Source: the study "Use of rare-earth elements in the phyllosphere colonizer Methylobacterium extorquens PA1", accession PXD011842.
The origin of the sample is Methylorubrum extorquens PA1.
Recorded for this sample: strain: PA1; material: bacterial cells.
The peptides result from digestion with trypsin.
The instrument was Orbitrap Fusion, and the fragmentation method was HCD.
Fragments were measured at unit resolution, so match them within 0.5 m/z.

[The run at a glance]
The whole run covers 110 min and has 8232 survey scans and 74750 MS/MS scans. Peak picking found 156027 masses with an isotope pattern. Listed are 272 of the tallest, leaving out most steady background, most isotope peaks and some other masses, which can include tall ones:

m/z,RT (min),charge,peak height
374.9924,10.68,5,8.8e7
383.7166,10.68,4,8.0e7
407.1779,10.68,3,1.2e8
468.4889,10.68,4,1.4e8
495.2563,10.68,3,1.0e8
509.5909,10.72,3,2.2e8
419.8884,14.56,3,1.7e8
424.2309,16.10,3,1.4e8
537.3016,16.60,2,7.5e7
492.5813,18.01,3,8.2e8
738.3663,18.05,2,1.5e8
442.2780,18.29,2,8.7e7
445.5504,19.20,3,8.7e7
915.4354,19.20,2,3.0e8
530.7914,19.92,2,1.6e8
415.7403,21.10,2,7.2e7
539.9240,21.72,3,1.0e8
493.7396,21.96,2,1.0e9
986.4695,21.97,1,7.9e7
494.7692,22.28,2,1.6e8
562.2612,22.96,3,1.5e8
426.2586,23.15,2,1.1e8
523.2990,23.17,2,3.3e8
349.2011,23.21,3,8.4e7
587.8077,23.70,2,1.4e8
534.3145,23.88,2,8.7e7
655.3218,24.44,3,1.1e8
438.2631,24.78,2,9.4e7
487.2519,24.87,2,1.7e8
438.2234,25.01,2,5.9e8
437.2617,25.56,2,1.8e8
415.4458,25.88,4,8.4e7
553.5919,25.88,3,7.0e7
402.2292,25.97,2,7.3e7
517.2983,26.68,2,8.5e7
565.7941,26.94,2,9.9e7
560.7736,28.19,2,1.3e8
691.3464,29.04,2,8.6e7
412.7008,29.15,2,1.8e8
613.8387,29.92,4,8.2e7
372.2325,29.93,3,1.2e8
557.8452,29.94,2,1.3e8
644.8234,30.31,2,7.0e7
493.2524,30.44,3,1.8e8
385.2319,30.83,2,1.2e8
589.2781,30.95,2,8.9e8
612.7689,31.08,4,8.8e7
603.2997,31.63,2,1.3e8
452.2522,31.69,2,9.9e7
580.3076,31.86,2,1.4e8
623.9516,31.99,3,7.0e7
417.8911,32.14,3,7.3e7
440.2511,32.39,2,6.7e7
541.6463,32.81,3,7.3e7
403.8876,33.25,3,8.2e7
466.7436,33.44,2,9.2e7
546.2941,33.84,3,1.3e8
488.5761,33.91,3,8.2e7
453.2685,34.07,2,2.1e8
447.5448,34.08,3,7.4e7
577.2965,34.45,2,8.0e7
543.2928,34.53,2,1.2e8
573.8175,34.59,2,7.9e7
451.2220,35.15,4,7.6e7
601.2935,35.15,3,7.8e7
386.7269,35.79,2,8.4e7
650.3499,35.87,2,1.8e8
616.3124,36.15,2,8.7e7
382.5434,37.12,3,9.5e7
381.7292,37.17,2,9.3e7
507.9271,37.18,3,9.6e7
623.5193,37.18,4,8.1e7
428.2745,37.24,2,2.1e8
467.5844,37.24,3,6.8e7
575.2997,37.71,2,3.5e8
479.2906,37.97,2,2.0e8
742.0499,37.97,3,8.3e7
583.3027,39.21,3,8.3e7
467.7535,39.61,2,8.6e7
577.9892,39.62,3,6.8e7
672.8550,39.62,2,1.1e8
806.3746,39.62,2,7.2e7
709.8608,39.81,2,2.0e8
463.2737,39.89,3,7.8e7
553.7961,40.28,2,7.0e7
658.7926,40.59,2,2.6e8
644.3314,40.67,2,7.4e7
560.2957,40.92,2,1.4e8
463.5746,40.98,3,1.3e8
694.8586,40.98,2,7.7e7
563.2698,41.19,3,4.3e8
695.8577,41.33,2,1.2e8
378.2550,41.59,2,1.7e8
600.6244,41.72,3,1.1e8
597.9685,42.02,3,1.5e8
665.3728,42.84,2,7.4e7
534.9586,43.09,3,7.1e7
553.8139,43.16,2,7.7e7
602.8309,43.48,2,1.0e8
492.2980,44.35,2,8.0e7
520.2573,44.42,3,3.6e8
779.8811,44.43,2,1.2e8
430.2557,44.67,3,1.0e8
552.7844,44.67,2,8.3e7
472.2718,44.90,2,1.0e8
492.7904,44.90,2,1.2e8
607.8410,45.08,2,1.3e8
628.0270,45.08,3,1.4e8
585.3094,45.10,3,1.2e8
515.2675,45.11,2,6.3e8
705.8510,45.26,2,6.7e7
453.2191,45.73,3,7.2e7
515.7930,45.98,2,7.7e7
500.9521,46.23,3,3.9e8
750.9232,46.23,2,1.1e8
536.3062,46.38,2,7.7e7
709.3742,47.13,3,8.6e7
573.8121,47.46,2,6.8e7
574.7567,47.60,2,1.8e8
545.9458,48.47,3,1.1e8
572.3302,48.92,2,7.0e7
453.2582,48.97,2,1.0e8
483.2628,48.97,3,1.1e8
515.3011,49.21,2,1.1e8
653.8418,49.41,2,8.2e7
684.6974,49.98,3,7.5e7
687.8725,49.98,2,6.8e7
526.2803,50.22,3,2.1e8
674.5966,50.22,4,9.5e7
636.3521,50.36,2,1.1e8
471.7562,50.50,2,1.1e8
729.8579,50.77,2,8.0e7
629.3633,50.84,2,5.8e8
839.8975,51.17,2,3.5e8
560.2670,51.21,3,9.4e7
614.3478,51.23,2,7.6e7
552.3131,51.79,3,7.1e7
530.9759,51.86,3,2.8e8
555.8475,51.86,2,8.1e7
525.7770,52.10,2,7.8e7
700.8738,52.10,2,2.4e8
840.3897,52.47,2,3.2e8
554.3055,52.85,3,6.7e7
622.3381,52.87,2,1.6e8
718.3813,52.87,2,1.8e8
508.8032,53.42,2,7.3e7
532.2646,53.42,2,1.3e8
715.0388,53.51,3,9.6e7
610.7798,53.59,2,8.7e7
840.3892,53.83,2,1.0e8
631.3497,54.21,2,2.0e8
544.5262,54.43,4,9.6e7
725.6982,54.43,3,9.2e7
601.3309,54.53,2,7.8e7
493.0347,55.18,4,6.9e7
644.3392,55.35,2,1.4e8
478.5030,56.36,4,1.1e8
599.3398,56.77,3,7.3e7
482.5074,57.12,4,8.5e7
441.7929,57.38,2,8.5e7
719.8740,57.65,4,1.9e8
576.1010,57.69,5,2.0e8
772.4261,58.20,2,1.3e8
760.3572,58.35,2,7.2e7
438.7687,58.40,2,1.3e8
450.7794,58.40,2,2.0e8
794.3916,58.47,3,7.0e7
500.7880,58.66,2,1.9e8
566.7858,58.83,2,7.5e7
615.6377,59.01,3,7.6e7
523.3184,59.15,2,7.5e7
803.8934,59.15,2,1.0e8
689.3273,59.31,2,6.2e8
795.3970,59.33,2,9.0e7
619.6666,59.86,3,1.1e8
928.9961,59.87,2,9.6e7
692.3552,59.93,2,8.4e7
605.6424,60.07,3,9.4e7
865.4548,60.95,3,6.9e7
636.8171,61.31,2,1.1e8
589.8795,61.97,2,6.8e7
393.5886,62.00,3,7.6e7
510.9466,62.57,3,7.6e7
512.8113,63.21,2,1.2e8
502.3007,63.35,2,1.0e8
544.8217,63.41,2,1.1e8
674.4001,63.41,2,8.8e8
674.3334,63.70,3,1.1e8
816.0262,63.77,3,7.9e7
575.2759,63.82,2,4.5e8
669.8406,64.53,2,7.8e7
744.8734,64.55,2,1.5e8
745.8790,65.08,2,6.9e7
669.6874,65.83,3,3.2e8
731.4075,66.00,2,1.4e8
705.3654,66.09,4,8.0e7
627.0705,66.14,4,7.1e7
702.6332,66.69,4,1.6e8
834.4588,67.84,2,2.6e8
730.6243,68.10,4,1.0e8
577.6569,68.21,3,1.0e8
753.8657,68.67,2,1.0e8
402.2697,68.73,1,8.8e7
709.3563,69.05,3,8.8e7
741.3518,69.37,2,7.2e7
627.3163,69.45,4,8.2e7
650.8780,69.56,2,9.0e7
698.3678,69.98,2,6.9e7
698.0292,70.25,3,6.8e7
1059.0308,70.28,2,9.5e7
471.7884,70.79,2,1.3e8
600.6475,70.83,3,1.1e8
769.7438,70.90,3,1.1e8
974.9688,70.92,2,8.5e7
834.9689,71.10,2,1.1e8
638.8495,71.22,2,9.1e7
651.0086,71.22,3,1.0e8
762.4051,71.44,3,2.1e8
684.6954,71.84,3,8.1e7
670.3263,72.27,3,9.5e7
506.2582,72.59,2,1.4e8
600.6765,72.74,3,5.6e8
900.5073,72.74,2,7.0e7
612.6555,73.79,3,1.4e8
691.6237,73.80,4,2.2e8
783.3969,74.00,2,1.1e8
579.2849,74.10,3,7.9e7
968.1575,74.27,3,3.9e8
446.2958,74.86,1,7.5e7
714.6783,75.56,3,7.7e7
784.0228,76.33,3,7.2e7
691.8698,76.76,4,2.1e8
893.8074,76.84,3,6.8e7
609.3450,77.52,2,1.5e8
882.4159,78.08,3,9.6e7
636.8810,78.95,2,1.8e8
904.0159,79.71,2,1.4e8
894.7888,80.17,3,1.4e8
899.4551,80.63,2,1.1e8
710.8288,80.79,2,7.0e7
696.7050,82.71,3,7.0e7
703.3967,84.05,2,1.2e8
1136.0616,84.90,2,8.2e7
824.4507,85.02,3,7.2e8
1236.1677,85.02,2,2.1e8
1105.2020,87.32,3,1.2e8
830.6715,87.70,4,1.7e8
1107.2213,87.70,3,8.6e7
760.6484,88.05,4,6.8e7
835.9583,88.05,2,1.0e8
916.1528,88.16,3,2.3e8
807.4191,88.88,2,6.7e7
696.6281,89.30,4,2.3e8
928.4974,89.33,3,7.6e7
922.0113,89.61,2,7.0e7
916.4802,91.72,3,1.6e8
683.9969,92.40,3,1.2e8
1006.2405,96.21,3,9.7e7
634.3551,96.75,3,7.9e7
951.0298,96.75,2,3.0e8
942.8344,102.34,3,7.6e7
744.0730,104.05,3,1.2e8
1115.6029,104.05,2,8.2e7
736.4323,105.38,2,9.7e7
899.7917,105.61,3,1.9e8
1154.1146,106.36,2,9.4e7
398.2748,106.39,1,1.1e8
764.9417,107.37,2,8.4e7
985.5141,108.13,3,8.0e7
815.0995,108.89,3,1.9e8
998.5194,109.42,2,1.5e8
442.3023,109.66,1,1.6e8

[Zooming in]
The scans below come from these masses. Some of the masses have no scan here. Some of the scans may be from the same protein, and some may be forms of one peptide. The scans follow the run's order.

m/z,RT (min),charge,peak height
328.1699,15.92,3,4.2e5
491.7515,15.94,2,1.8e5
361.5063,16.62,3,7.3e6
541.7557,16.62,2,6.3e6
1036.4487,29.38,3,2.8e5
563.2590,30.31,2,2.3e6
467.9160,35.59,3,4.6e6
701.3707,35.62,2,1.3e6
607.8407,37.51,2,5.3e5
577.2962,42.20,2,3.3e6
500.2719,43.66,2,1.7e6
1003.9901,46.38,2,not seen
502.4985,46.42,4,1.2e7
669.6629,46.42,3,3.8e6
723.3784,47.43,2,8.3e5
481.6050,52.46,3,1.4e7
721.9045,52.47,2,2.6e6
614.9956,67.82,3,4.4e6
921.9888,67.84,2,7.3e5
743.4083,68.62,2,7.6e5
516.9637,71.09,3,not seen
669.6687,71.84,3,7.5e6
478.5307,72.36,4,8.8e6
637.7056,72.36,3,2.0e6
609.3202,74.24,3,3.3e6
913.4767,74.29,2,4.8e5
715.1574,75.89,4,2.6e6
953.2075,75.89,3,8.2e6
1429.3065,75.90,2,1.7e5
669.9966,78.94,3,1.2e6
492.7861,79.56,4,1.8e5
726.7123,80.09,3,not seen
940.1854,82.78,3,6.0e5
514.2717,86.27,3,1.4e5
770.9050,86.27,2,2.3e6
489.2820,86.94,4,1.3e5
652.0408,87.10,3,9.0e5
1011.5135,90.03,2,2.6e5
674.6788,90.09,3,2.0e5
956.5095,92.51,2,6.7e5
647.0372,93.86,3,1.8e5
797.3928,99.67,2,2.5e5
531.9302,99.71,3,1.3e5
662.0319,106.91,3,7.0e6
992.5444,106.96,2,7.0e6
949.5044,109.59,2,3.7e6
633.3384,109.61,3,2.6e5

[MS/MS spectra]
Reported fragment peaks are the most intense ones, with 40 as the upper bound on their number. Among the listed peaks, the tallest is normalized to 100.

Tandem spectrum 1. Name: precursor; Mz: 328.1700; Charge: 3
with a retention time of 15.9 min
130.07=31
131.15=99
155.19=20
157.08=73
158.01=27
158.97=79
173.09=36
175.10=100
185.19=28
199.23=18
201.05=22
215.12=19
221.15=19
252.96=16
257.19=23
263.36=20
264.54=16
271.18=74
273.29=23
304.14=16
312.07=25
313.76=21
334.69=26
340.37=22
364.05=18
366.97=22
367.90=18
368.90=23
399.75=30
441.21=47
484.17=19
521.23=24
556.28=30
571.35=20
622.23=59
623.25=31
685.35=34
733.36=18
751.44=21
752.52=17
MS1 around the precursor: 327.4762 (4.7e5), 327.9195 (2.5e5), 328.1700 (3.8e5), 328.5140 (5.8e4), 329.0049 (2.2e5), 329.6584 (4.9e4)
Proposed peptides:
* IALEDHER (0.99)
Protein: SDR family NAD(P)-dependent oxidoreductase (KEC54_00105, A0AAX3WFH8, Methylorubrum extorquens)
Peak identities: 175.10: y1; 157.08: a2 or y1-H2O; 441.21: y3; 685.35: y5; 399.75: y6 2+; 556.28: y4; 185.19: b2; 340.37: b6 2+; 221.15: y3 2+; 304.14: y2

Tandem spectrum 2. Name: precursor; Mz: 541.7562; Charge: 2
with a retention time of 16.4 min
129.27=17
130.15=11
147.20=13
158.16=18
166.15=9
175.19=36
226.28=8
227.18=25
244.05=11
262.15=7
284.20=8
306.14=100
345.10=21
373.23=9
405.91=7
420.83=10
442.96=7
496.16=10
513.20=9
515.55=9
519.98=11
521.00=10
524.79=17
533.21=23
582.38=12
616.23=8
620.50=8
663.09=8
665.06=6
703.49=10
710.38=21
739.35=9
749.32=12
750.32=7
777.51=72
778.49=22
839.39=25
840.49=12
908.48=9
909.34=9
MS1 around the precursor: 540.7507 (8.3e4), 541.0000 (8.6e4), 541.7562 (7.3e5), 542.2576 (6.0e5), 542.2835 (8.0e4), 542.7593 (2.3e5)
Proposed peptides:
* SREQFEMR (0.99)
Protein: Small ribosomal subunit protein uS10 (rpsJ, A9W4Q0, Methylorubrum extorquens)
Peak identities: 306.14: y2; 777.51: b6; 175.19: y1; 227.18: b2-NH3; 839.39: y6; 778.49: b6 isotope; 710.38: y5; 345.10: a3; 158.16: y1-NH3; 840.49: y6 isotope; 582.38: y4; 244.05: b2; 908.48: b7; 373.23: b3; 226.28: b2-H2O

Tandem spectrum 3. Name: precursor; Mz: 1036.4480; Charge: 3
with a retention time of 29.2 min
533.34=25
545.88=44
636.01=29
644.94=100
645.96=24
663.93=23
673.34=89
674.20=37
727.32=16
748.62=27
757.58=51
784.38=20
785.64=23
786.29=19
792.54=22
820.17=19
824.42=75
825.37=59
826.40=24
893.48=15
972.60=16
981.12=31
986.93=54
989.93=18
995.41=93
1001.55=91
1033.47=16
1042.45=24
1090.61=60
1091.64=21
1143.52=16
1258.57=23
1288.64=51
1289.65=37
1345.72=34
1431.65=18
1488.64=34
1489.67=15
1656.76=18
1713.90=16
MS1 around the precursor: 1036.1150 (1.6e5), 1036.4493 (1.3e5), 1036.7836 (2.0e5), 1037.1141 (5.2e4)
Proposed peptides: unknown

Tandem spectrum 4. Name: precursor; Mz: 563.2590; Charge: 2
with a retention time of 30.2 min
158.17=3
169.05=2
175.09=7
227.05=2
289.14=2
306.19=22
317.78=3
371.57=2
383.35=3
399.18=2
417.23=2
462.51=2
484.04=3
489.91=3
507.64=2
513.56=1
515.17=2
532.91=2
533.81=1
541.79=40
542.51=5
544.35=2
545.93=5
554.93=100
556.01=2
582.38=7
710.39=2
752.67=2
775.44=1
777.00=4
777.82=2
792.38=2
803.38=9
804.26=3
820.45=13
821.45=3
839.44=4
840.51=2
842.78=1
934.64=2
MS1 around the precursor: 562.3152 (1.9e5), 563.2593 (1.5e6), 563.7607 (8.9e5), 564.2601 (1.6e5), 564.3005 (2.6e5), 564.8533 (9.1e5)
Against scan 2, the neutral mass is about 43.01 Da heavier. The peaks in common include that scan's y1, y2, y4 and y6. Shifted by that mass: that scan's b6 to 820.45.
Proposed peptides:
* (+43.01)-SREQFEMR (0.85)
Protein: Small ribosomal subunit protein uS10 (rpsJ, A9W4Q0, Methylorubrum extorquens)
Peak identities: 306.19: y2; 820.45: b6; 803.38: b6-NH3; 175.09: y1; 582.38: y4; 839.44: y6; 804.26: b6-NH3 isotope; 158.17: y1-NH3; 289.14: y2-NH3; 544.35: b4; 840.51: y6 isotope; 399.18: b3-NH3

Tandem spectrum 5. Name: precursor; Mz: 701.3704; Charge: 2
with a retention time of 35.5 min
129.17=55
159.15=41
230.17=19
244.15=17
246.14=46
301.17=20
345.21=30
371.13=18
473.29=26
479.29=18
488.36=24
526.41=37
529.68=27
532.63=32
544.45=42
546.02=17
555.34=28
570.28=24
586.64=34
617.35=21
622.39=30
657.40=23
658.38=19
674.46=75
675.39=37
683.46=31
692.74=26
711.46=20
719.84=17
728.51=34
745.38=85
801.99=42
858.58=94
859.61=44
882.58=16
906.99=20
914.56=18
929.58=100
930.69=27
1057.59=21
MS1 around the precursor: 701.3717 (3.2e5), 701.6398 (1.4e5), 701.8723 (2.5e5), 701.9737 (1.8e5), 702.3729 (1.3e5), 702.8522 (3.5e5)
Proposed peptides:
* SAADKALAGEIEAR (0.99)
Protein: Helicase domain protein (Mchl_4857, B7KSF4, Methylorubrum extorquens)
Peak identities: 929.58: y9; 858.58: y8; 745.38: y7; 674.46: y6; 246.14: y2; 859.61: y8 isotope; 544.45: b6; 159.15: b2; 526.41: b6-H2O; 675.39: y6 isotope; 728.51: b8; 345.21: b4; 622.39: y12 2+; 930.69: y9 isotope; 529.68: y10 2+; 692.74: parent-H2O 2+; 473.29: b5; 488.36: y4; 657.40: b7; 617.35: y5; 1057.59: y10; 711.46: b8-NH3; 230.17: b3; 914.56: b10

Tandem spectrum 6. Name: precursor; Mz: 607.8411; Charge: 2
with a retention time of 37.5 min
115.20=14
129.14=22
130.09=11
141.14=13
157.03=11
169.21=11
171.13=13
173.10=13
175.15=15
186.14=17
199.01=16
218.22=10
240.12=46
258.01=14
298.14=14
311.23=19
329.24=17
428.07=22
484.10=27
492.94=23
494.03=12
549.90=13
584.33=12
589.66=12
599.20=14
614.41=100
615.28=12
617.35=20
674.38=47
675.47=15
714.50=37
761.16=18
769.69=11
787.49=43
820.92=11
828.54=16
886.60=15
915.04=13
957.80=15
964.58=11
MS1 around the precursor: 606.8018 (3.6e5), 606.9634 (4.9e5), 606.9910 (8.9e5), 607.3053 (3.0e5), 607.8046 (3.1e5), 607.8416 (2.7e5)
Proposed peptides:
* GVTAVLGPTNTGK (0.99)
Protein: Helicase domain protein (Mchl_4857, B7KSF4, Methylorubrum extorquens)
Peak identities: 674.38: y7; 240.12: b3-H2O; 787.49: y8; 129.14: a2 or y1-H2O; 617.35: y6; 311.23: b4-H2O; 186.14: y2-H2O; 329.24: b4; 886.60: y9; 675.47: y7 isotope; 157.03: b2

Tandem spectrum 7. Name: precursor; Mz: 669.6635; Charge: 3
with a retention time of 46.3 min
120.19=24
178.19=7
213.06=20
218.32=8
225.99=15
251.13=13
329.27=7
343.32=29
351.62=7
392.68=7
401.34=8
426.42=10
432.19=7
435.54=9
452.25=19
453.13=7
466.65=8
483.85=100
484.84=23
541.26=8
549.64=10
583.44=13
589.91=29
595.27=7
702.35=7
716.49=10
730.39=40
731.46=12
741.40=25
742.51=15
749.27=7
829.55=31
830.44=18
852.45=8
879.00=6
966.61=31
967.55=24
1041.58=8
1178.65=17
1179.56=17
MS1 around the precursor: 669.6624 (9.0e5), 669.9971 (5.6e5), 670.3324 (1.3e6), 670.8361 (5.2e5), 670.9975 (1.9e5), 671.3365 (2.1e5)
Proposed peptides:
* LHGFQFVPDPQAEGHEAK (0.99)
Protein: Helicase domain protein (Mchl_4857, B7KSF4, Methylorubrum extorquens)
Peak identities: 483.85: y9 2+; 730.39: b6; 829.55: b7; 966.61: y9; 589.91: y11 2+; 741.40: y7; 967.55: y9 isotope; 120.19: imm(F); 830.44: b7 isotope; 1178.65: y11; 742.51: y7 isotope; 251.13: b2; 583.44: b5; 731.46: b6 isotope; 435.54: y8 2+; 852.45: y8-NH3; 218.32: y2; 1041.58: b9; 702.35: a6; 329.27: y3-H2O; 879.00: y16 2+

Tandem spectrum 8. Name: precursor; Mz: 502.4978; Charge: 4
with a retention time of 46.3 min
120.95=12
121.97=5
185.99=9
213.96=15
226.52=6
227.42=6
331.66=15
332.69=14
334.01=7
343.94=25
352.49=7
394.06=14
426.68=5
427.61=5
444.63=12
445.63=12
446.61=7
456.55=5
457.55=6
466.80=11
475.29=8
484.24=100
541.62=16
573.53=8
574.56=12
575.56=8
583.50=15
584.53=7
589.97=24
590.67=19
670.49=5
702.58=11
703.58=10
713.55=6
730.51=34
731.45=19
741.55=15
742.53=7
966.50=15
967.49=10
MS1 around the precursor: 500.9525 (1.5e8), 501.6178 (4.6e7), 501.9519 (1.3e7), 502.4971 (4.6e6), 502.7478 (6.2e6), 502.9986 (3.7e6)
Same neutral mass as scan 7, at another charge and at about the same time. The peaks in common include that scan's b5, b6, y7, y9 and y11 2+.
Proposed peptides:
* LHGFQFVPDPQAEGHEAK (0.90)
Protein: Helicase domain protein (Mchl_4857, B7KSF4, Methylorubrum extorquens)
Peak identities: 484.24: y4 or y9 2+; 730.51: b6; 589.97: y11 2+; 731.45: b6 isotope; 541.62: y10 2+ or y5; 583.50: b5; 966.50: y9; 741.55: y7; 702.58: a6; 967.49: y9 isotope; 584.53: b5 isotope; 742.53: y7 isotope; 670.49: y6

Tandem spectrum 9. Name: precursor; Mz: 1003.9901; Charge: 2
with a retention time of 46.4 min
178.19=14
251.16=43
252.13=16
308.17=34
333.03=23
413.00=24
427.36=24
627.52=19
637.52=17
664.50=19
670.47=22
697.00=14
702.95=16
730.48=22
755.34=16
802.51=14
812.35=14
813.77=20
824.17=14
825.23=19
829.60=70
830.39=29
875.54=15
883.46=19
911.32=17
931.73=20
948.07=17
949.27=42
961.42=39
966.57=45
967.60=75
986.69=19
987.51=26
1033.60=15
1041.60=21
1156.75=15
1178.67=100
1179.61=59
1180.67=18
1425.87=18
Same neutral mass as scan 7, at another charge and at about the same time. Recurring here: scan 7's b2, b6, b7, b9, y9 and y11.
Proposed peptides:
* LHGFQFVPDPQAEGHEAK (0.90)
Protein: Helicase domain protein (Mchl_4857, B7KSF4, Methylorubrum extorquens)
Peak identities: 1178.67: y11; 829.60: b7; 1179.61: y11 isotope; 966.57: y9; 251.16: b2; 308.17: b3; 427.36: a4; 730.48: b6; 670.47: y6; 1041.60: b9

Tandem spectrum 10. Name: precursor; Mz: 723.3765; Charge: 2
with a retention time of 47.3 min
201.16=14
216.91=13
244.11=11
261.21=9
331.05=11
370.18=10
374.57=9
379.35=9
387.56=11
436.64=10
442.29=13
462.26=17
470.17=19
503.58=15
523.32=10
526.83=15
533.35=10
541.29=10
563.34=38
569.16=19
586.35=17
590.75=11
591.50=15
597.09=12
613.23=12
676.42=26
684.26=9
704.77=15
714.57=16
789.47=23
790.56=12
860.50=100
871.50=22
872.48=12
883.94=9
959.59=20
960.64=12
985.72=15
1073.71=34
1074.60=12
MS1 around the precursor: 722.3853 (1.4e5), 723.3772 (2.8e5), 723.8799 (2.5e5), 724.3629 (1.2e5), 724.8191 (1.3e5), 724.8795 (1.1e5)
Proposed peptides:
* VGSENVALITGEEK (0.99)
Protein: Helicase domain protein (Mchl_4857, B7KSF4, Methylorubrum extorquens)
Peak identities: 860.50: y8; 563.34: y5; 1073.71: y10; 676.42: y6; 789.47: y7; 959.59: y9; 470.17: b5-NH3; 586.35: b6; 462.26: y4; 714.57: parent-H2O 2+; 790.56: y7 isotope; 960.64: y9 isotope; 1074.60: y10 isotope; 244.11: b3

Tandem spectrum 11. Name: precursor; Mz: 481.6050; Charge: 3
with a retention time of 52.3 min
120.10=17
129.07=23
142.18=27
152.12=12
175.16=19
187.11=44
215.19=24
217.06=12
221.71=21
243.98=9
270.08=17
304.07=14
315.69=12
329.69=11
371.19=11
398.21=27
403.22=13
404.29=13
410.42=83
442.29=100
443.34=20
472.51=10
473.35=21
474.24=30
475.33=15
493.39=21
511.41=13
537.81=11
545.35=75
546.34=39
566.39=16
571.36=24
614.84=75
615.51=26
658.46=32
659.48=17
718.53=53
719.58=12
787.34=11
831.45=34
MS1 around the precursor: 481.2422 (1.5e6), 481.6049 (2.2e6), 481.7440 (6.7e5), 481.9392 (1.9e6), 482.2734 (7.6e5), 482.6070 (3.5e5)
Proposed peptides:
* LTPGDKLFEPGIR (0.99)
Protein: Helicase domain protein (Mchl_4857, B7KSF4, Methylorubrum extorquens)
Peak identities: 442.29: y4; 410.42: y11 3+; 614.84: y11 2+; 718.53: y6; 187.11: a2; 831.45: y7; 571.36: y5; 215.19: b2; 221.71: y4 2+; 443.34: y4 isotope; 175.16: y1; 120.10: imm(F); 566.39: y10 2+; 719.58: y6 isotope; 537.81: y9 2+

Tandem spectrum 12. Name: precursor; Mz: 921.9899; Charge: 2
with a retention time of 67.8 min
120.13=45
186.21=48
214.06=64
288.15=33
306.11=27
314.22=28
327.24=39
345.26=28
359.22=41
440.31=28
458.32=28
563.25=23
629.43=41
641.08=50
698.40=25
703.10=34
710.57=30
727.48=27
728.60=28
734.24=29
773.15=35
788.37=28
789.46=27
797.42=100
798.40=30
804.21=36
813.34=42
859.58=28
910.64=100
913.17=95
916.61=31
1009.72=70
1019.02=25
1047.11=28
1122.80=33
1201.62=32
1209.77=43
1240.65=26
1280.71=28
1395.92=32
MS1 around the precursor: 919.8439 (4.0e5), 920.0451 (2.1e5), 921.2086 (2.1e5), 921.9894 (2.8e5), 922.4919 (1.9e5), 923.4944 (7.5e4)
Proposed peptides:
* FASAADASLVLSHDGIIR (0.99)
Protein: Helicase domain protein (Mchl_4857, B7KSF4, Methylorubrum extorquens)
Peak identities: 797.42: y7; 910.64: y8; 913.17: parent-H2O 2+; 1009.72: y9; 641.08: y12 2+; 1209.77: y11; 813.34: y16 2+; 359.22: b4-H2O; 1122.80: y10; 288.15: y2 or b3-H2O; 1395.92: y13; 798.40: y7 isotope; 710.57: y6; 734.24: y14 2+; 1280.71: y12; 458.32: y4; 440.31: y4-H2O; 306.11: b3; 698.40: y13 2+; 563.25: b6

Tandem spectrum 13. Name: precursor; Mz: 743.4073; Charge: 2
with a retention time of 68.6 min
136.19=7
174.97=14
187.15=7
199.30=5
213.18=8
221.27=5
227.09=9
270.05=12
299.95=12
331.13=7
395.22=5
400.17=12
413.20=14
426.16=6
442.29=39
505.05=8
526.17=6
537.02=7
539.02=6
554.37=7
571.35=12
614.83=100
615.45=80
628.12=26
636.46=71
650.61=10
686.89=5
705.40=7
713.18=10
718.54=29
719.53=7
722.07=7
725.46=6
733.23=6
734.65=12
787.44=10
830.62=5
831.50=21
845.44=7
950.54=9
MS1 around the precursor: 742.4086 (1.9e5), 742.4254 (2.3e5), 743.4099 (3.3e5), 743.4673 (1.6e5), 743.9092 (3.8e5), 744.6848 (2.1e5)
Relative to scan 11, the neutral mass is about 43.01 Da heavier. Recurring here: that scan's y1, y4, y5, y6 and y7. Shifted by that mass, divided by the ion's charge: that scan's y11 2+ to 636.46.
Proposed peptides:
* LTPGDK(+43.01)LFEPGIR (0.65)
* (+43.01)-LTPGDKLFEPGIR (0.20)
Same sequence; the site is what is uncertain.
Protein: Helicase domain protein (Mchl_4857, B7KSF4, Methylorubrum extorquens)
Peak identities (top candidate): 636.46: y11 2+; 442.29: y4; 718.54: y6; 831.50: y7; 174.97: y1; 571.35: y5; 734.65: parent-H2O 2+; 719.53: y6 isotope; 554.37: y5-NH3; 187.15: a2; 686.89: y12 2+

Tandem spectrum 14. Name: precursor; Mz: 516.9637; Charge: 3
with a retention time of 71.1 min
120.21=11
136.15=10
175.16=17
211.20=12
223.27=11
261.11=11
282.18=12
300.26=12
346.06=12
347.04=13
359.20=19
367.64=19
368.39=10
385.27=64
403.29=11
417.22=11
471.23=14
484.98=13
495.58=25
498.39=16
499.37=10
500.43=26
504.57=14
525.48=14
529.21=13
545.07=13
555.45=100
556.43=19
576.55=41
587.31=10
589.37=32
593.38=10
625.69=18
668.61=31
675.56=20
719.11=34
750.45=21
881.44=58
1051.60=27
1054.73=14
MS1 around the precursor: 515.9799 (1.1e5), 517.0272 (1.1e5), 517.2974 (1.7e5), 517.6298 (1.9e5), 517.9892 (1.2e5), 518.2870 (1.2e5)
Proposed peptides:
* MLLHPTGMIGLPLR (0.99)
Protein: Helicase domain protein (Mchl_4857, B7KSF4, Methylorubrum extorquens)
Peak identities: 555.45: y5; 385.27: y3; 881.44: b8; 668.61: y6; 1051.60: b10; 750.45: b7; 556.43: y5 isotope; 175.16: y1; 498.39: y4; 1054.73: y10

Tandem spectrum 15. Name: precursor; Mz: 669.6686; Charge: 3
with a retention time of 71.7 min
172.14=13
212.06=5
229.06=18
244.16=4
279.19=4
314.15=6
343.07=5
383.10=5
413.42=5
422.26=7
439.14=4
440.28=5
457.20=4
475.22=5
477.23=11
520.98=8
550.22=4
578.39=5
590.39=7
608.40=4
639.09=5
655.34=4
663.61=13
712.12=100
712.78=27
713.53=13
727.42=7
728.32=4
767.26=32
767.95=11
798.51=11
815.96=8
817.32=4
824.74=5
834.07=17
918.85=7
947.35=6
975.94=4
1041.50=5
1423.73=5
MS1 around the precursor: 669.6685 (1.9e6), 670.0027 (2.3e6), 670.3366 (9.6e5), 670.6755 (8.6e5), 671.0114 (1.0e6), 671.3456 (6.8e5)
Proposed peptides:
* NGGLDQPGLDEIAHLASSGR (0.99)
Protein: Helicase domain protein (Mchl_4857, B7KSF4, Methylorubrum extorquens)
Peak identities: 712.12: y14 2+; 767.26: y15-H2O 2+ or y15-NH3 2+; 229.06: b3; 172.14: b2; 663.61: y13 2+; 798.51: y8; 477.23: y5; 520.98: y10 2+; 727.42: y7; 590.39: y6; 212.06: b3-NH3; 578.39: y11 2+; 440.28: b5-NH3; 439.14: b5-H2O; 728.32: y7 isotope; 457.20: b5

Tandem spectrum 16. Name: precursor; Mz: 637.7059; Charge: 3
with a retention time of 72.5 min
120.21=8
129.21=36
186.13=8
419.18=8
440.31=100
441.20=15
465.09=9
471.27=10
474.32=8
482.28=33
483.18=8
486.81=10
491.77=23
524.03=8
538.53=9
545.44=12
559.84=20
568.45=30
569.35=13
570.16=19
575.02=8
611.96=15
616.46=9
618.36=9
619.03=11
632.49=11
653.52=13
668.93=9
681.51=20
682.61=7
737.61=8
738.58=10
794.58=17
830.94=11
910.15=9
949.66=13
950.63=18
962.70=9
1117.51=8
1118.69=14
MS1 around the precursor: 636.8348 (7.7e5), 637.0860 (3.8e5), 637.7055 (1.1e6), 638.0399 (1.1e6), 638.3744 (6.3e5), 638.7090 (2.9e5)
Proposed peptides:
* FGAYHIFLPALLKPAPR (0.99)
Protein: Helicase domain protein (Mchl_4857, B7KSF4, Methylorubrum extorquens)
Peak identities: 440.31: y4; 482.28: y9 2+; 568.45: y5; 491.77: y13 3+ or b13 3+; 681.51: y6; 794.58: y7; 441.20: y4 isotope; 611.96: y11 2+; 949.66: b8; 569.35: y5 isotope; 538.53: y10 2+; 962.70: y9; 668.93: y12 2+; 524.03: b9 2+ or b14 3+; 1117.51: b10; 682.61: y6 isotope

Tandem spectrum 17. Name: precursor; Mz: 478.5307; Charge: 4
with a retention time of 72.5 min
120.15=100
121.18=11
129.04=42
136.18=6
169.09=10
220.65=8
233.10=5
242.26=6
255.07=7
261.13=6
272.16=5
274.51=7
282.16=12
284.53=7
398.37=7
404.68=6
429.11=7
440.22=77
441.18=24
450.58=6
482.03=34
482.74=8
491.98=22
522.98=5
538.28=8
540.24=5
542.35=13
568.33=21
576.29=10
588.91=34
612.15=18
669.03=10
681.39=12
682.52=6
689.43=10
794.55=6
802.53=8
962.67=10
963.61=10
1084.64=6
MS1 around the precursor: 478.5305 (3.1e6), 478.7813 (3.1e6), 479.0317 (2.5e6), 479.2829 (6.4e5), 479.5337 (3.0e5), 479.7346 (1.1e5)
Same neutral mass as scan 16, in a different charge state and at about the same time. Shared peaks include that scan's y4, y5, y6, y7, y9, y9 2+, y10 2+ and y11 2+.
Proposed peptides:
* FGAYHIFLPALLKPAPR (0.99)
Protein: Helicase domain protein (Mchl_4857, B7KSF4, Methylorubrum extorquens)
Peak identities: 120.15: imm(F); 440.22: y4; 482.03: y9 2+; 588.91: y16 3+; 441.18: y4 isotope; 568.33: y5; 612.15: y11 2+; 681.39: y6; 689.43: b6; 576.29: b5; 962.67: y9; 538.28: y10 2+; 220.65: y4 2+; 255.07: y2-NH3; 682.52: y6 isotope; 794.55: y7; 136.18: imm(Y); 272.16: y2

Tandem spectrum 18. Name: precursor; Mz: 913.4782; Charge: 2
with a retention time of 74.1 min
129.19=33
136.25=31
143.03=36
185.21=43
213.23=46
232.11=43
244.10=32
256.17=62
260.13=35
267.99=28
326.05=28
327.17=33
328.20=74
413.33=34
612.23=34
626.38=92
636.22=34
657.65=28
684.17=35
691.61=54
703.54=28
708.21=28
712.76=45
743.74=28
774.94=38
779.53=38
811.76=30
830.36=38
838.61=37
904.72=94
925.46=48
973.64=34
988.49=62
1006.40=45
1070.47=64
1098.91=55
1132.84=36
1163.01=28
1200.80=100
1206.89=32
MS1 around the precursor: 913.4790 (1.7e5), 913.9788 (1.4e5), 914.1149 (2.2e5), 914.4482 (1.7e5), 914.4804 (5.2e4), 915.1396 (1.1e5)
Proposed peptides:
* ERQPDPDSPFAALAALK (0.90)
Protein: Helicase domain protein (Mchl_4857, B7KSF4, Methylorubrum extorquens)
Peak identities: 1200.80: y12; 904.72: parent-H2O 2+; 626.38: b5; 988.49: y10; 925.46: b8; 838.61: b7; 260.13: y2; 129.19: y1-H2O; 267.99: b2-H2O; 657.65: y7

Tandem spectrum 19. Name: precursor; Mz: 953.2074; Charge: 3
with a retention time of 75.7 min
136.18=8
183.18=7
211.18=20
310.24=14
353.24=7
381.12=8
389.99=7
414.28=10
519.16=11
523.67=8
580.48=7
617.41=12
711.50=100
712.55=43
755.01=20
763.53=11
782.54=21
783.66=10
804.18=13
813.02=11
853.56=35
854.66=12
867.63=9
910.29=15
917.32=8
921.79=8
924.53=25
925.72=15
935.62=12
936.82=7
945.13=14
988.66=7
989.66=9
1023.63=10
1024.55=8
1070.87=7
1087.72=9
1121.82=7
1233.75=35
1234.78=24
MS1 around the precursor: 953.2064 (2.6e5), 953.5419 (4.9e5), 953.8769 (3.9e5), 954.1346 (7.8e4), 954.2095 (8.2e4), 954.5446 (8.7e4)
Proposed peptides:
* SLGYVAQNRPGPAITVPLVAAAPTVPAAR (0.90)
Protein: Helicase domain protein (Mchl_4857, B7KSF4, Methylorubrum extorquens)
Peak identities: 711.50: y7; 712.55: y7 isotope; 853.56: y9; 1233.75: y13; 924.53: y10; 1234.78: y13 isotope; 782.54: y8; 211.18: b4 2+; 925.72: y10 isotope; 804.18: b16-H2O 2+; 854.66: y9 isotope; 617.41: y13 2+; 813.02: b16 2+; 763.53: b15 2+; 414.28: y4; 783.66: y8 isotope; 1023.63: y11; 989.66: b9; 867.63: y26 3+; 136.18: imm(Y); 183.18: b2-H2O

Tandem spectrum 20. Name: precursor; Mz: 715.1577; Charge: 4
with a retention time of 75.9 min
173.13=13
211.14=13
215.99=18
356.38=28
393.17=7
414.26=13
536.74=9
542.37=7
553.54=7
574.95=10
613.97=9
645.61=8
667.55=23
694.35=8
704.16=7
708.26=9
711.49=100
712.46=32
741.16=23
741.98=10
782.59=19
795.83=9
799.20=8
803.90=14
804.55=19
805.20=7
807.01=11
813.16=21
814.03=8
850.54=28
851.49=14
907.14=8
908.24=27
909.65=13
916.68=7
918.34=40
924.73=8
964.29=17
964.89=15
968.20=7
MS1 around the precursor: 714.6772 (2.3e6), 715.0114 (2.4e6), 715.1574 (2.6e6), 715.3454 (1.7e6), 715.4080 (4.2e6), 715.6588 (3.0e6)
The same neutral mass as scan 19, at another charge and at about the same time. Recurring here: scan 19's b16 2+, y4, y7, y8 and y10.
Proposed peptides:
* SLGYVAQNRPGPAITVPLVAAAPTVPAAR (0.90)
Protein: Helicase domain protein (Mchl_4857, B7KSF4, Methylorubrum extorquens)
Peak identities: 711.49: y7; 918.34: b18 2+; 712.46: y7 isotope; 356.38: y7 2+; 813.16: b16 2+; 782.59: y8; 414.26: y4; 173.13: a2; 694.35: y7-NH3; 924.73: y10; 704.16: b14-H2O 2+

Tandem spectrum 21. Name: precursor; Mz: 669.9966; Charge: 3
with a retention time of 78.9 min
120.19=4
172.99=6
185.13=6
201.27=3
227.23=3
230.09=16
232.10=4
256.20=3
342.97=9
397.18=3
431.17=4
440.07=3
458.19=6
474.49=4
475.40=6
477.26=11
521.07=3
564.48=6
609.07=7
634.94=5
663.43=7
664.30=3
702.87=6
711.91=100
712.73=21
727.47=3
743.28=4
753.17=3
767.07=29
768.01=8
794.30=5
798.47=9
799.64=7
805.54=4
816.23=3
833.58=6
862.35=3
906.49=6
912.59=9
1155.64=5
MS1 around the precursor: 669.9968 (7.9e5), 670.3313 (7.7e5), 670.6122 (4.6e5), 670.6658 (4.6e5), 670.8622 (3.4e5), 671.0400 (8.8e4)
Against scan 15, the neutral mass is about 0.98 Da heavier. Recurring here: that scan's y5, y7, y8, y10 2+, y13 2+ and y14 2+.
Proposed peptides:
* N(+0.98)GGLDQPGLDEIAHLASSGR (0.98)
Protein: Helicase domain protein (Mchl_4857, B7KSF4, Methylorubrum extorquens)
Peak identities: 711.91: y14 2+; 230.09: b3; 477.26: y5; 798.47: y8; 342.97: b4; 663.43: y13 2+; 833.58: y16 2+; 172.99: b2; 702.87: y14-H2O 2+; 458.19: b5; 634.94: y12 2+; 1155.64: y11; 232.10: y2; 521.07: y10 2+; 727.47: y7

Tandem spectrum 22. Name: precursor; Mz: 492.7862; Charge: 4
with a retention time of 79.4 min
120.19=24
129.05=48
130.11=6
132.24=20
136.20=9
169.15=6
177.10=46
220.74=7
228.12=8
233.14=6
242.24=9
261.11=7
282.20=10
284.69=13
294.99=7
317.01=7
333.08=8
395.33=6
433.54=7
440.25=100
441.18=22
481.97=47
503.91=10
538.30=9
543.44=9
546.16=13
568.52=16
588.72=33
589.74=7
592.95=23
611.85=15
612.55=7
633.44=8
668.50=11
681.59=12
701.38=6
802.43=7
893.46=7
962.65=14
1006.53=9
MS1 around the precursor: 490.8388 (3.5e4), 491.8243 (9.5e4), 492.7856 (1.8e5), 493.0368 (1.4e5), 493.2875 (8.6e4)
Relative to scan 16, this peptide measures about 57.02 Da heavier. The peaks in common include scan 16's y4, y5, y6, y9, y9 2+, y10 2+, y11 2+ and y12 2+. Moved by the same mass: that scan's b8 to 1006.53.
Proposed peptides:
* (+57.02)-FGAYHIFLPALLKPAPR (0.65)
Protein: Helicase domain protein (Mchl_4857, B7KSF4, Methylorubrum extorquens), if the peptide is right
Peak identities: 440.25: y4; 481.97: y9 2+; 177.10: a1; 588.72: y16 3+; 120.19: imm(F); 441.18: y4 isotope; 568.52: y5; 611.85: y11 2+; 962.65: y9; 546.16: y14 3+; 284.69: y5 2+; 681.59: y6; 668.50: y12 2+; 503.91: b8 2+; 538.30: y10 2+; 543.44: b9-H2O 2+; 1006.53: b8; 136.20: imm(Y); 333.08: b3; 633.44: b5; 220.74: y4 2+; 433.54: y8 2+; 893.46: b7; 701.38: b12 2+

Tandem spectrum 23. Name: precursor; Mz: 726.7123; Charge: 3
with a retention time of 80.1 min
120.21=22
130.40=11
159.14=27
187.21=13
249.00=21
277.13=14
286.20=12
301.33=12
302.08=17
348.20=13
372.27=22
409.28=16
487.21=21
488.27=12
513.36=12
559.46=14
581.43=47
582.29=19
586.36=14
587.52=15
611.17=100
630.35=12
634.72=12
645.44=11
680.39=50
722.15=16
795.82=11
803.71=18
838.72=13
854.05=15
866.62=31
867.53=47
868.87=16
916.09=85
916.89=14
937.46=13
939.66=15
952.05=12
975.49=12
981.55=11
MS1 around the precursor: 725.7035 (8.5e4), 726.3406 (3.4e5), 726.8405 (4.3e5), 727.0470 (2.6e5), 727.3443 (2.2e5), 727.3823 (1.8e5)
Proposed peptides:
* EFAPGAYDELASAIIAQQKR (0.90)
Protein: SDR family NAD(P)-dependent oxidoreductase (KEC54_00105, A0AAX3WFH8, Methylorubrum extorquens)
Peak identities: 611.17: y17 3+; 916.09: y17 2+; 867.53: y16 2+; 372.27: y6 2+; 120.21: imm(F); 803.71: y14 2+; 722.15: y13 2+; 559.46: y4; 277.13: b2; 348.20: b3; 630.35: y5; 286.20: y2-NH3

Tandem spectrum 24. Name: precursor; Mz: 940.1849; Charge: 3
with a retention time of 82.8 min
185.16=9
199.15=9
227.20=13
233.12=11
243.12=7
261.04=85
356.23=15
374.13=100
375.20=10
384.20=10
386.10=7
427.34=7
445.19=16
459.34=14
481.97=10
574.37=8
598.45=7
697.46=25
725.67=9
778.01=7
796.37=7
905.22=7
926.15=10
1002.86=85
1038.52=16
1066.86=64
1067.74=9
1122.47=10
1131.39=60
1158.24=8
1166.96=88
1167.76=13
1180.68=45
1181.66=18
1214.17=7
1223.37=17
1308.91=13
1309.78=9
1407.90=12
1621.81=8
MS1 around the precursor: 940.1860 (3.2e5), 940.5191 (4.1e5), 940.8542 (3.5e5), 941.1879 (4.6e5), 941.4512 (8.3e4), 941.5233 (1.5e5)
Proposed peptides:
* MELIAEGAPVSVTLVKPASIDTPLPNR (0.99)
Protein: SDR family NAD(P)-dependent oxidoreductase (KEC54_00105, A0AAX3WFH8, Methylorubrum extorquens)
Peak identities: 374.13: b3; 1166.96: y23 2+; 1002.86: y19 2+; 261.04: b2; 1066.86: y21 2+; 1131.39: y22 2+; 1180.68: y11; 697.46: y6; 1181.66: y11 isotope; 1223.37: y24 2+; 1038.52: y20 2+; 356.23: b3-H2O; 459.34: a4; 1308.91: y12; 1407.90: y13; 233.12: a2; 375.20: b3 isotope; 1309.78: y12 isotope; 1621.81: y15; 574.37: y16 3+; 1214.17: y24-H2O 2+; 386.10: y3; 243.12: b2-H2O

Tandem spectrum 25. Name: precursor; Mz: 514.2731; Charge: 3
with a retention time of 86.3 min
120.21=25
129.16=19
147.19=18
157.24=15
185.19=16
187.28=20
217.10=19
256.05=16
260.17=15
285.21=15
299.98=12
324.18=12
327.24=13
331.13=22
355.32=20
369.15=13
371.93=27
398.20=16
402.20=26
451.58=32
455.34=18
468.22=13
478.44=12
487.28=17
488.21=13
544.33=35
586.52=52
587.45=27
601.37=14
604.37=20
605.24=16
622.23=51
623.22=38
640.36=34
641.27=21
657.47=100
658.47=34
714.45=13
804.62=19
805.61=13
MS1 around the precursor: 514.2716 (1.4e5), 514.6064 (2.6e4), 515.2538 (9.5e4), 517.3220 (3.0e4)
Relative to scan 18, this peptide measures about 285.14 Da lighter. The peaks in common include that scan's y2 and y7. Moved by the same mass: scan 18's b8 to 640.36 (b6 here).
Proposed peptides:
* QPDPDSPFAALAALK (0.99)
Protein: Helicase domain protein (Mchl_4857, B7KSF4, Methylorubrum extorquens)
Peak identities: 657.47: y7; 586.52: y6; 622.23: b6-H2O; 640.36: b6; 451.58: y9 2+; 402.20: y4; 120.21: imm(F); 331.13: y3; 804.62: y8; 129.16: y1-H2O; 147.19: y1; 260.17: y2; 369.15: b7 2+; 478.44: b9 2+; 324.18: b3-NH3

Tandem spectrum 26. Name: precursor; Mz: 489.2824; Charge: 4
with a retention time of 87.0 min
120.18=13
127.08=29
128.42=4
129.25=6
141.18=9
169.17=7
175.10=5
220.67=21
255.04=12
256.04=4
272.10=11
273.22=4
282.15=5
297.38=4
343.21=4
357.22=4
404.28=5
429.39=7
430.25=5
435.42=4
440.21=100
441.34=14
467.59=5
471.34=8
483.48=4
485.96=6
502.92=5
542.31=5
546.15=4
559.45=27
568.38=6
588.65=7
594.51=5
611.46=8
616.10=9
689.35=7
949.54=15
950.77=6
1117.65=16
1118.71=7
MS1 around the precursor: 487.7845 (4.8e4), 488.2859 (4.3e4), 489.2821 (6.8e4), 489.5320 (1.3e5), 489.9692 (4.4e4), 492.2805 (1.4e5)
Against scan 16, this peptide measures about 43.00 Da heavier. The peaks in common include scan 16's b8, b10 and y4. Moved by the same mass: scan 16's y5 to 611.46.
Proposed peptides:
* FGAYHIFLPALLK(+43.01)PAPR (0.90)
Protein: Helicase domain protein (Mchl_4857, B7KSF4, Methylorubrum extorquens)
Peak identities: 440.21: y4; 559.45: b10 2+; 220.67: y4 2+; 1117.65: b10; 949.54: b8; 441.34: y4 isotope; 120.18: imm(F); 255.04: y2-NH3; 272.10: y2; 616.10: b11 2+; 611.46: y5; 689.35: b6; 175.10: y1; 343.21: y3

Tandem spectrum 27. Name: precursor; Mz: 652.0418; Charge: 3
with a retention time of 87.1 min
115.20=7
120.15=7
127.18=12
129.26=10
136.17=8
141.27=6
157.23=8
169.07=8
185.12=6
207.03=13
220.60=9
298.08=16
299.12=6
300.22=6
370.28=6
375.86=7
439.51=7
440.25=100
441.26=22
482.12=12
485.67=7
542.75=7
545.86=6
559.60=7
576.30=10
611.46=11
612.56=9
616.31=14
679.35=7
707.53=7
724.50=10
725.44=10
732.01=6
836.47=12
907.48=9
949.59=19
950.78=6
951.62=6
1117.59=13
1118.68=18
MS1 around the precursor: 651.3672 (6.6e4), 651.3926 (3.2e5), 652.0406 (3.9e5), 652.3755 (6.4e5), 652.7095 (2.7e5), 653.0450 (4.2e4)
The same neutral mass as scan 26, in a different charge state and at about the same time. Recurring here: scan 26's b8, b10, b11 2+, y4 and y5.
Proposed peptides:
* FGAYHIFLPALLK(+43.01)PAPR (0.90)
Protein: Helicase domain protein (Mchl_4857, B7KSF4, Methylorubrum extorquens)
Peak identities: 440.25: y4; 441.26: y4 isotope; 949.59: b8; 1118.68: y10; 616.31: b11 2+; 1117.59: b10; 836.47: b7; 611.46: y5; 576.30: b5; 724.50: y6; 220.60: y4 2+ or b4 2+; 157.23: y1-H2O; 136.17: imm(Y); 707.53: y6-NH3; 950.78: b8 isotope

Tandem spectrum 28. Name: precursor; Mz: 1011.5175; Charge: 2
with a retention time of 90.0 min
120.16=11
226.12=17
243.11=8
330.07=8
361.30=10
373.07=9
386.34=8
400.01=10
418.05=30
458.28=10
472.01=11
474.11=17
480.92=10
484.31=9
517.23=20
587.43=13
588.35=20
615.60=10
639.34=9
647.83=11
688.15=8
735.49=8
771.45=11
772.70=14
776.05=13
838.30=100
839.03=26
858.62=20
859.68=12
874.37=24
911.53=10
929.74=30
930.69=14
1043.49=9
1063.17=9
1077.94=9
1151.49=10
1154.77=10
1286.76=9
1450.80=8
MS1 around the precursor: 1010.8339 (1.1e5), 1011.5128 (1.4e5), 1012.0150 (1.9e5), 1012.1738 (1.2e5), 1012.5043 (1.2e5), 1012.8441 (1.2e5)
Proposed peptides:
* EFAPGAYDELASAIIAQQK (0.90)
Protein: SDR family NAD(P)-dependent oxidoreductase (KEC54_00105, A0AAX3WFH8, Methylorubrum extorquens)
Peak identities: 838.30: y16 2+; 929.74: y9; 858.62: y8; 474.11: y4 or a5; 930.69: y9 isotope; 587.43: y5; 859.68: y8 isotope; 771.45: y7; 120.16: imm(F); 1154.77: y11-NH3; 911.53: y9-H2O; 484.31: b5-H2O; 1286.76: y12; 330.07: b3-H2O; 386.34: y3-NH3

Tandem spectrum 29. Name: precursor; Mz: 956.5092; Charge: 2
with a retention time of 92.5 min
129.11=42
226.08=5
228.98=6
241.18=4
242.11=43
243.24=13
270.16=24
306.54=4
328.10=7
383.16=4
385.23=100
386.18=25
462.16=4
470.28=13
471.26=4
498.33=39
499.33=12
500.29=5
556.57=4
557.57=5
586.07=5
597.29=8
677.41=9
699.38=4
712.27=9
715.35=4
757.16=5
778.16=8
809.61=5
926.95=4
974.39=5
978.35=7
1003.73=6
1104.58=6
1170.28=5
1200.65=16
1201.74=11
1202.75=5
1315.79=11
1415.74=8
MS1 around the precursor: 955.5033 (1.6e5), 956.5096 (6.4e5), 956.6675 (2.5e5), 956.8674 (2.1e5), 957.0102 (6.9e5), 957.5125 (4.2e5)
Proposed peptides:
* (+57.02)-VLDIVDPTPQTVDALMK (0.40)
Protein: Small ribosomal subunit protein uS10 (rpsJ, A9W4Q0, Methylorubrum extorquens), if the peptide is right
Peak identities: 385.23: b3; 242.11: a2; 129.11: a1; 498.33: b4; 386.18: b3 isotope; 270.16: b2; 1200.65: y11; 470.28: a4; 499.33: b4 isotope; 1315.79: y12; 1201.74: y11 isotope; 712.27: b6; 597.29: b5; 809.61: b7; 462.16: y4

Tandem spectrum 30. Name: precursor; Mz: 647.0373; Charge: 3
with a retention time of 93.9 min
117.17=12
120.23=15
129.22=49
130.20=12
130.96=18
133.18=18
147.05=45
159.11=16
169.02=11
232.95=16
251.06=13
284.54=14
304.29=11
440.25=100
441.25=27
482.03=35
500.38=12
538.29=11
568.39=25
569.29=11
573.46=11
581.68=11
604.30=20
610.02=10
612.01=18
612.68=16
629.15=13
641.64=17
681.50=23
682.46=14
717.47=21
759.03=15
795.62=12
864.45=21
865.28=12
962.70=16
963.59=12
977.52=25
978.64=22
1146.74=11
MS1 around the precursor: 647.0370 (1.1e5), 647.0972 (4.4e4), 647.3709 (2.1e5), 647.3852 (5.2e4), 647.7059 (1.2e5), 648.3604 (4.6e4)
Relative to scan 16, this peptide measures about 27.99 Da heavier. The peaks in common include that scan's y4, y5, y6, y9, y9 2+ and y11 2+. Shifted by that mass: that scan's b8 to 977.52.
Proposed peptides:
* (+27.99)-FGAYHIFLPALLKPAPR (0.80)
Protein: Helicase domain protein (Mchl_4857, B7KSF4, Methylorubrum extorquens), if the peptide is right
Peak identities: 440.25: y4; 482.03: y9 2+; 441.25: y4 isotope; 568.39: y5; 977.52: b8; 681.50: y6; 717.47: b6; 864.45: b7; 604.30: b5; 612.01: y11 2+; 962.70: y9; 120.23: imm(F); 865.28: b7 isotope; 963.59: y9 isotope; 569.29: y5 isotope; 304.29: b3; 573.46: b10 2+

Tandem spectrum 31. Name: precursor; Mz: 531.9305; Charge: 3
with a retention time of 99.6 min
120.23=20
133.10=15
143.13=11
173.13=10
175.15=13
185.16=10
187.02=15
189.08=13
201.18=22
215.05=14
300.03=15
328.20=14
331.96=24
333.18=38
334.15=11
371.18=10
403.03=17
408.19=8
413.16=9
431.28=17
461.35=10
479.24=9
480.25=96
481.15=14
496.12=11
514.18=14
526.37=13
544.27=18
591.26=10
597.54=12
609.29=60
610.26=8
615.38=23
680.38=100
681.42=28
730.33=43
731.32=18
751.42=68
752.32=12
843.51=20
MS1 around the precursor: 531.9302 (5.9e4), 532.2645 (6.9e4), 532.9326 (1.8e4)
Proposed peptides:
* SEDVLADIAAEFGTR (0.99)
Protein: SDR family NAD(P)-dependent oxidoreductase (KEC54_00105, A0AAX3WFH8, Methylorubrum extorquens)
Peak identities: 680.38: y6; 480.25: y4; 751.42: y7; 609.29: y5; 730.33: b7; 333.18: y3; 681.42: y6 isotope; 615.38: b6; 120.23: imm(F); 843.51: b8; 731.32: b7 isotope; 544.27: b5; 431.28: b4; 481.15: y4 isotope; 189.08: a2; 175.15: y1; 752.32: y7 isotope; 413.16: b4-H2O or b8-H2O 2+; 610.26: y5 isotope

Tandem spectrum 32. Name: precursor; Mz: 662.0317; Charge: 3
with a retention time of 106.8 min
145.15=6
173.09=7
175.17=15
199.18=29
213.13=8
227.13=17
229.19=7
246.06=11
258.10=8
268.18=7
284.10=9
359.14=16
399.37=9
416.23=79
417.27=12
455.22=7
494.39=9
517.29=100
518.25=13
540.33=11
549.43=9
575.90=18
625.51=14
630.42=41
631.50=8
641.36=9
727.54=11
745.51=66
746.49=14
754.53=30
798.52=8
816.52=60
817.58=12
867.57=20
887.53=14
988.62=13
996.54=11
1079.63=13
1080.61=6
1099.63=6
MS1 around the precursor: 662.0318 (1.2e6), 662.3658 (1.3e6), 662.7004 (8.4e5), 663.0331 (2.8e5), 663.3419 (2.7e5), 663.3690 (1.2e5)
Proposed peptides:
* LLGPLMEIETAADLTGLAR (0.99)
Protein: Helicase domain protein (Mchl_4857, B7KSF4, Methylorubrum extorquens)
Peak identities: 517.29: y5; 416.23: y4; 745.51: y7; 816.52: y8; 630.42: y6; 754.53: b7; 199.18: a2; 867.57: b8; 575.90: b11-H2O 2+; 227.13: b2; 359.14: y3; 175.17: y1; 887.53: y9; 746.49: y7 isotope; 625.51: b6; 988.62: y10; 1079.63: b10-H2O; 518.25: y5 isotope; 817.58: y8 isotope; 417.27: y4 isotope; 996.54: b9; 727.54: y7-H2O; 540.33: b10-H2O 2+; 246.06: y2; 494.39: b5; 399.37: y4-NH3; 284.10: b3; 549.43: b10 2+; 631.50: y6 isotope; 798.52: y8-H2O; 229.19: y2-NH3; 1099.63: y11-H2O; 1080.61: b10-H2O isotope

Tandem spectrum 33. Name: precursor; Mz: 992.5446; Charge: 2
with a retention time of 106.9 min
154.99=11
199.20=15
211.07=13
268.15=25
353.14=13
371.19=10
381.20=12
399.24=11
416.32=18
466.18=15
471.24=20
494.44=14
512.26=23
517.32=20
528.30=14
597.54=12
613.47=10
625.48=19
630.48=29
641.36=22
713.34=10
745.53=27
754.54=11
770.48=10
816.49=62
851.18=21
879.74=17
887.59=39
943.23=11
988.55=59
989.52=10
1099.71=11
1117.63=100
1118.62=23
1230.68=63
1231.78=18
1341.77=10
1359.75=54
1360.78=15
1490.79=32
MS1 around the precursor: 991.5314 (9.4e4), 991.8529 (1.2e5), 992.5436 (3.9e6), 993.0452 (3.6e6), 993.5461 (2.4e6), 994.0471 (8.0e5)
Same neutral mass as scan 32, at another charge and at about the same time. Shared peaks include that scan's b7, y4, y5, y6, y7, y8, y9 and y10.
Proposed peptides:
* LLGPLMEIETAADLTGLAR (0.99)
Protein: Helicase domain protein (Mchl_4857, B7KSF4, Methylorubrum extorquens)
Peak identities: 1117.63: y11; 1230.68: y12; 816.49: y8; 988.55: y10; 1359.75: y13; 887.59: y9; 1490.79: y14; 630.48: y6; 745.53: y7; 1118.62: y11 isotope; 851.18: y16 2+; 517.32: y5; 625.48: b6; 1231.78: y12 isotope; 416.32: y4; 879.74: y17 2+; 199.20: a2; 1360.78: y13 isotope; 494.44: b5; 381.20: b4; 1099.71: y11-H2O; 754.54: b7; 399.24: y4-NH3; 989.52: y10 isotope; 1341.77: y13-H2O; 613.47: y6-NH3

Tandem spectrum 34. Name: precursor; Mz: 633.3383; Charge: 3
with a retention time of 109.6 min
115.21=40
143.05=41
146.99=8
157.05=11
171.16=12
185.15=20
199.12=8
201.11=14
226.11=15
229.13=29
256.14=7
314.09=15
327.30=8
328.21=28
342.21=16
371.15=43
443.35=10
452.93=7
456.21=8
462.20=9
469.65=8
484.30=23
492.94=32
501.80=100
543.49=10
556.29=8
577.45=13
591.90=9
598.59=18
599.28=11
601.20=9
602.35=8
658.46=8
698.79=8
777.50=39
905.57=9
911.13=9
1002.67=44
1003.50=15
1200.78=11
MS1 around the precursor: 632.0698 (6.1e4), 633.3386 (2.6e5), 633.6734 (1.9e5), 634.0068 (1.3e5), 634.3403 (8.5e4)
Proposed peptides:
* (+43.01)-VLDIVDPTPQTVDALMK (0.90)
Protein: Small ribosomal subunit protein uS10 (rpsJ, A9W4Q0, Methylorubrum extorquens)
Peak identities: 501.80: y9 2+; 1002.67: y9; 371.15: b3; 143.05: b1; 115.21: a1; 777.50: y7; 492.94: y9-H2O 2+; 484.30: b4; 1003.50: y9 isotope; 577.45: y5; 1200.78: y11; 543.49: y10-H2O 2+; 601.20: y11 2+; 591.90: y11-H2O 2+; 462.20: y4; 905.57: y8; 658.46: y12 2+ or y6-H2O; 146.99: y1; 456.21: a4; 256.14: b2

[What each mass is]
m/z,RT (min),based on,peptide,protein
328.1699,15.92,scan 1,IALEDHER,SDR family NAD(P)-dependent oxidoreductase (A0AAX3WFH8)
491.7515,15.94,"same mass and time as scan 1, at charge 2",IALEDHER,SDR family NAD(P)-dependent oxidoreductase (A0AAX3WFH8)
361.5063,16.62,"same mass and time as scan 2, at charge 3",SREQFEMR,rpsJ
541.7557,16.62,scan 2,SREQFEMR,rpsJ
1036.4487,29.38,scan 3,not assigned,-
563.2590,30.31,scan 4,(+43.01)-SREQFEMR,rpsJ
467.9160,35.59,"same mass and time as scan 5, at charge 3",SAADKALAGEIEAR,Helicase domain protein (B7KSF4)
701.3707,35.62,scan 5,SAADKALAGEIEAR,Helicase domain protein (B7KSF4)
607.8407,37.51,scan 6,GVTAVLGPTNTGK,Helicase domain protein (B7KSF4)
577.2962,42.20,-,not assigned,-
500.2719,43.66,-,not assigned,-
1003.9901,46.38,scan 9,LHGFQFVPDPQAEGHEAK,Helicase domain protein (B7KSF4)
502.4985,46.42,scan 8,LHGFQFVPDPQAEGHEAK,Helicase domain protein (B7KSF4)
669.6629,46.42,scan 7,LHGFQFVPDPQAEGHEAK,Helicase domain protein (B7KSF4)
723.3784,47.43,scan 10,VGSENVALITGEEK,Helicase domain protein (B7KSF4)
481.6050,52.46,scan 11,LTPGDKLFEPGIR,Helicase domain protein (B7KSF4)
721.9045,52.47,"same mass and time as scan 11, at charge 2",LTPGDKLFEPGIR,Helicase domain protein (B7KSF4)
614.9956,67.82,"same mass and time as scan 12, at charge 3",FASAADASLVLSHDGIIR,Helicase domain protein (B7KSF4)
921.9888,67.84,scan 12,FASAADASLVLSHDGIIR,Helicase domain protein (B7KSF4)
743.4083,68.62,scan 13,LTPGDK(+43.01)LFEPGIR (site uncertain),Helicase domain protein (B7KSF4)
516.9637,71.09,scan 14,MLLHPTGMIGLPLR,Helicase domain protein (B7KSF4)
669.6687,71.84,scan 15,NGGLDQPGLDEIAHLASSGR,Helicase domain protein (B7KSF4)
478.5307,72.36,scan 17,FGAYHIFLPALLKPAPR,Helicase domain protein (B7KSF4)
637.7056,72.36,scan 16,FGAYHIFLPALLKPAPR,Helicase domain protein (B7KSF4)
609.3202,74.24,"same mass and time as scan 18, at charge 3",ERQPDPDSPFAALAALK,Helicase domain protein (B7KSF4)
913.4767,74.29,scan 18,ERQPDPDSPFAALAALK,Helicase domain protein (B7KSF4)
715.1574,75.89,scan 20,SLGYVAQNRPGPAITVPLVAAAPTVPAAR,Helicase domain protein (B7KSF4)
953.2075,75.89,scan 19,SLGYVAQNRPGPAITVPLVAAAPTVPAAR,Helicase domain protein (B7KSF4)
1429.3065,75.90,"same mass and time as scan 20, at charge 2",SLGYVAQNRPGPAITVPLVAAAPTVPAAR,Helicase domain protein (B7KSF4)
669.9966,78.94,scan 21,N(+0.98)GGLDQPGLDEIAHLASSGR,Helicase domain protein (B7KSF4)
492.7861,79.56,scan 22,(+57.02)-FGAYHIFLPALLKPAPR (uncertain),"Helicase domain protein (B7KSF4), if the peptide is right"
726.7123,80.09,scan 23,EFAPGAYDELASAIIAQQKR,SDR family NAD(P)-dependent oxidoreductase (A0AAX3WFH8)
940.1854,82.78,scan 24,MELIAEGAPVSVTLVKPASIDTPLPNR,SDR family NAD(P)-dependent oxidoreductase (A0AAX3WFH8)
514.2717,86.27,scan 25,QPDPDSPFAALAALK,Helicase domain protein (B7KSF4)
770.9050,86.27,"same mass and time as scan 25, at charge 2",QPDPDSPFAALAALK,Helicase domain protein (B7KSF4)
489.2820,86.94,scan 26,FGAYHIFLPALLK(+43.01)PAPR,Helicase domain protein (B7KSF4)
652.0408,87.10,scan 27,FGAYHIFLPALLK(+43.01)PAPR,Helicase domain protein (B7KSF4)
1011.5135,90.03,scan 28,EFAPGAYDELASAIIAQQK,SDR family NAD(P)-dependent oxidoreductase (A0AAX3WFH8)
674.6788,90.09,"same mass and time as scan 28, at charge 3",EFAPGAYDELASAIIAQQK,SDR family NAD(P)-dependent oxidoreductase (A0AAX3WFH8)
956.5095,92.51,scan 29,(+57.02)-VLDIVDPTPQTVDALMK (only a guess),"rpsJ, if the peptide is right"
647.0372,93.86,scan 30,(+27.99)-FGAYHIFLPALLKPAPR (uncertain),"Helicase domain protein (B7KSF4), if the peptide is right"
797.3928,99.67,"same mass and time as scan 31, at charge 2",SEDVLADIAAEFGTR,SDR family NAD(P)-dependent oxidoreductase (A0AAX3WFH8)
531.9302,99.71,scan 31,SEDVLADIAAEFGTR,SDR family NAD(P)-dependent oxidoreductase (A0AAX3WFH8)
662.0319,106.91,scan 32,LLGPLMEIETAADLTGLAR,Helicase domain protein (B7KSF4)
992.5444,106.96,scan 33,LLGPLMEIETAADLTGLAR,Helicase domain protein (B7KSF4)
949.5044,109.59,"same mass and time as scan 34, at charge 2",(+43.01)-VLDIVDPTPQTVDALMK,rpsJ
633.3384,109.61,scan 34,(+43.01)-VLDIVDPTPQTVDALMK,rpsJ

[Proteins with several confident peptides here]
- Scans 1, 23, 24, 28 and 31: 5 peptides of SDR family NAD(P)-dependent oxidoreductase (KEC54_00105, A0AAX3WFH8, Methylorubrum extorquens). These scans cover residues 41-55, 101-108, 169-195 and 245-264 of its 332 residues.
- Scans 2, 4 and 34: 2 peptides of Small ribosomal subunit protein uS10 (rpsJ, A9W4Q0, Methylorubrum extorquens). These scans cover residues 61-68 and 73-89 of its 102 residues. Scan 29 may belong here too.
- Scans 5, 6, 7, 8, 9, 10, 11, 12, 13, 14, 15, 16, 17, 18, 19, 20, 21, 25, 26, 27, 32 and 33: 13 peptides of Helicase domain protein (Mchl_4857, B7KSF4, Methylorubrum extorquens). These scans cover residues 14-26, 34-47, 61-74, 514-531, 535-548, 552-569, 578-590, 620-638, 678-694, 705-724, 811-839 and 1110-1126 of its 1136 residues. Scans 22 and 30 may belong here too.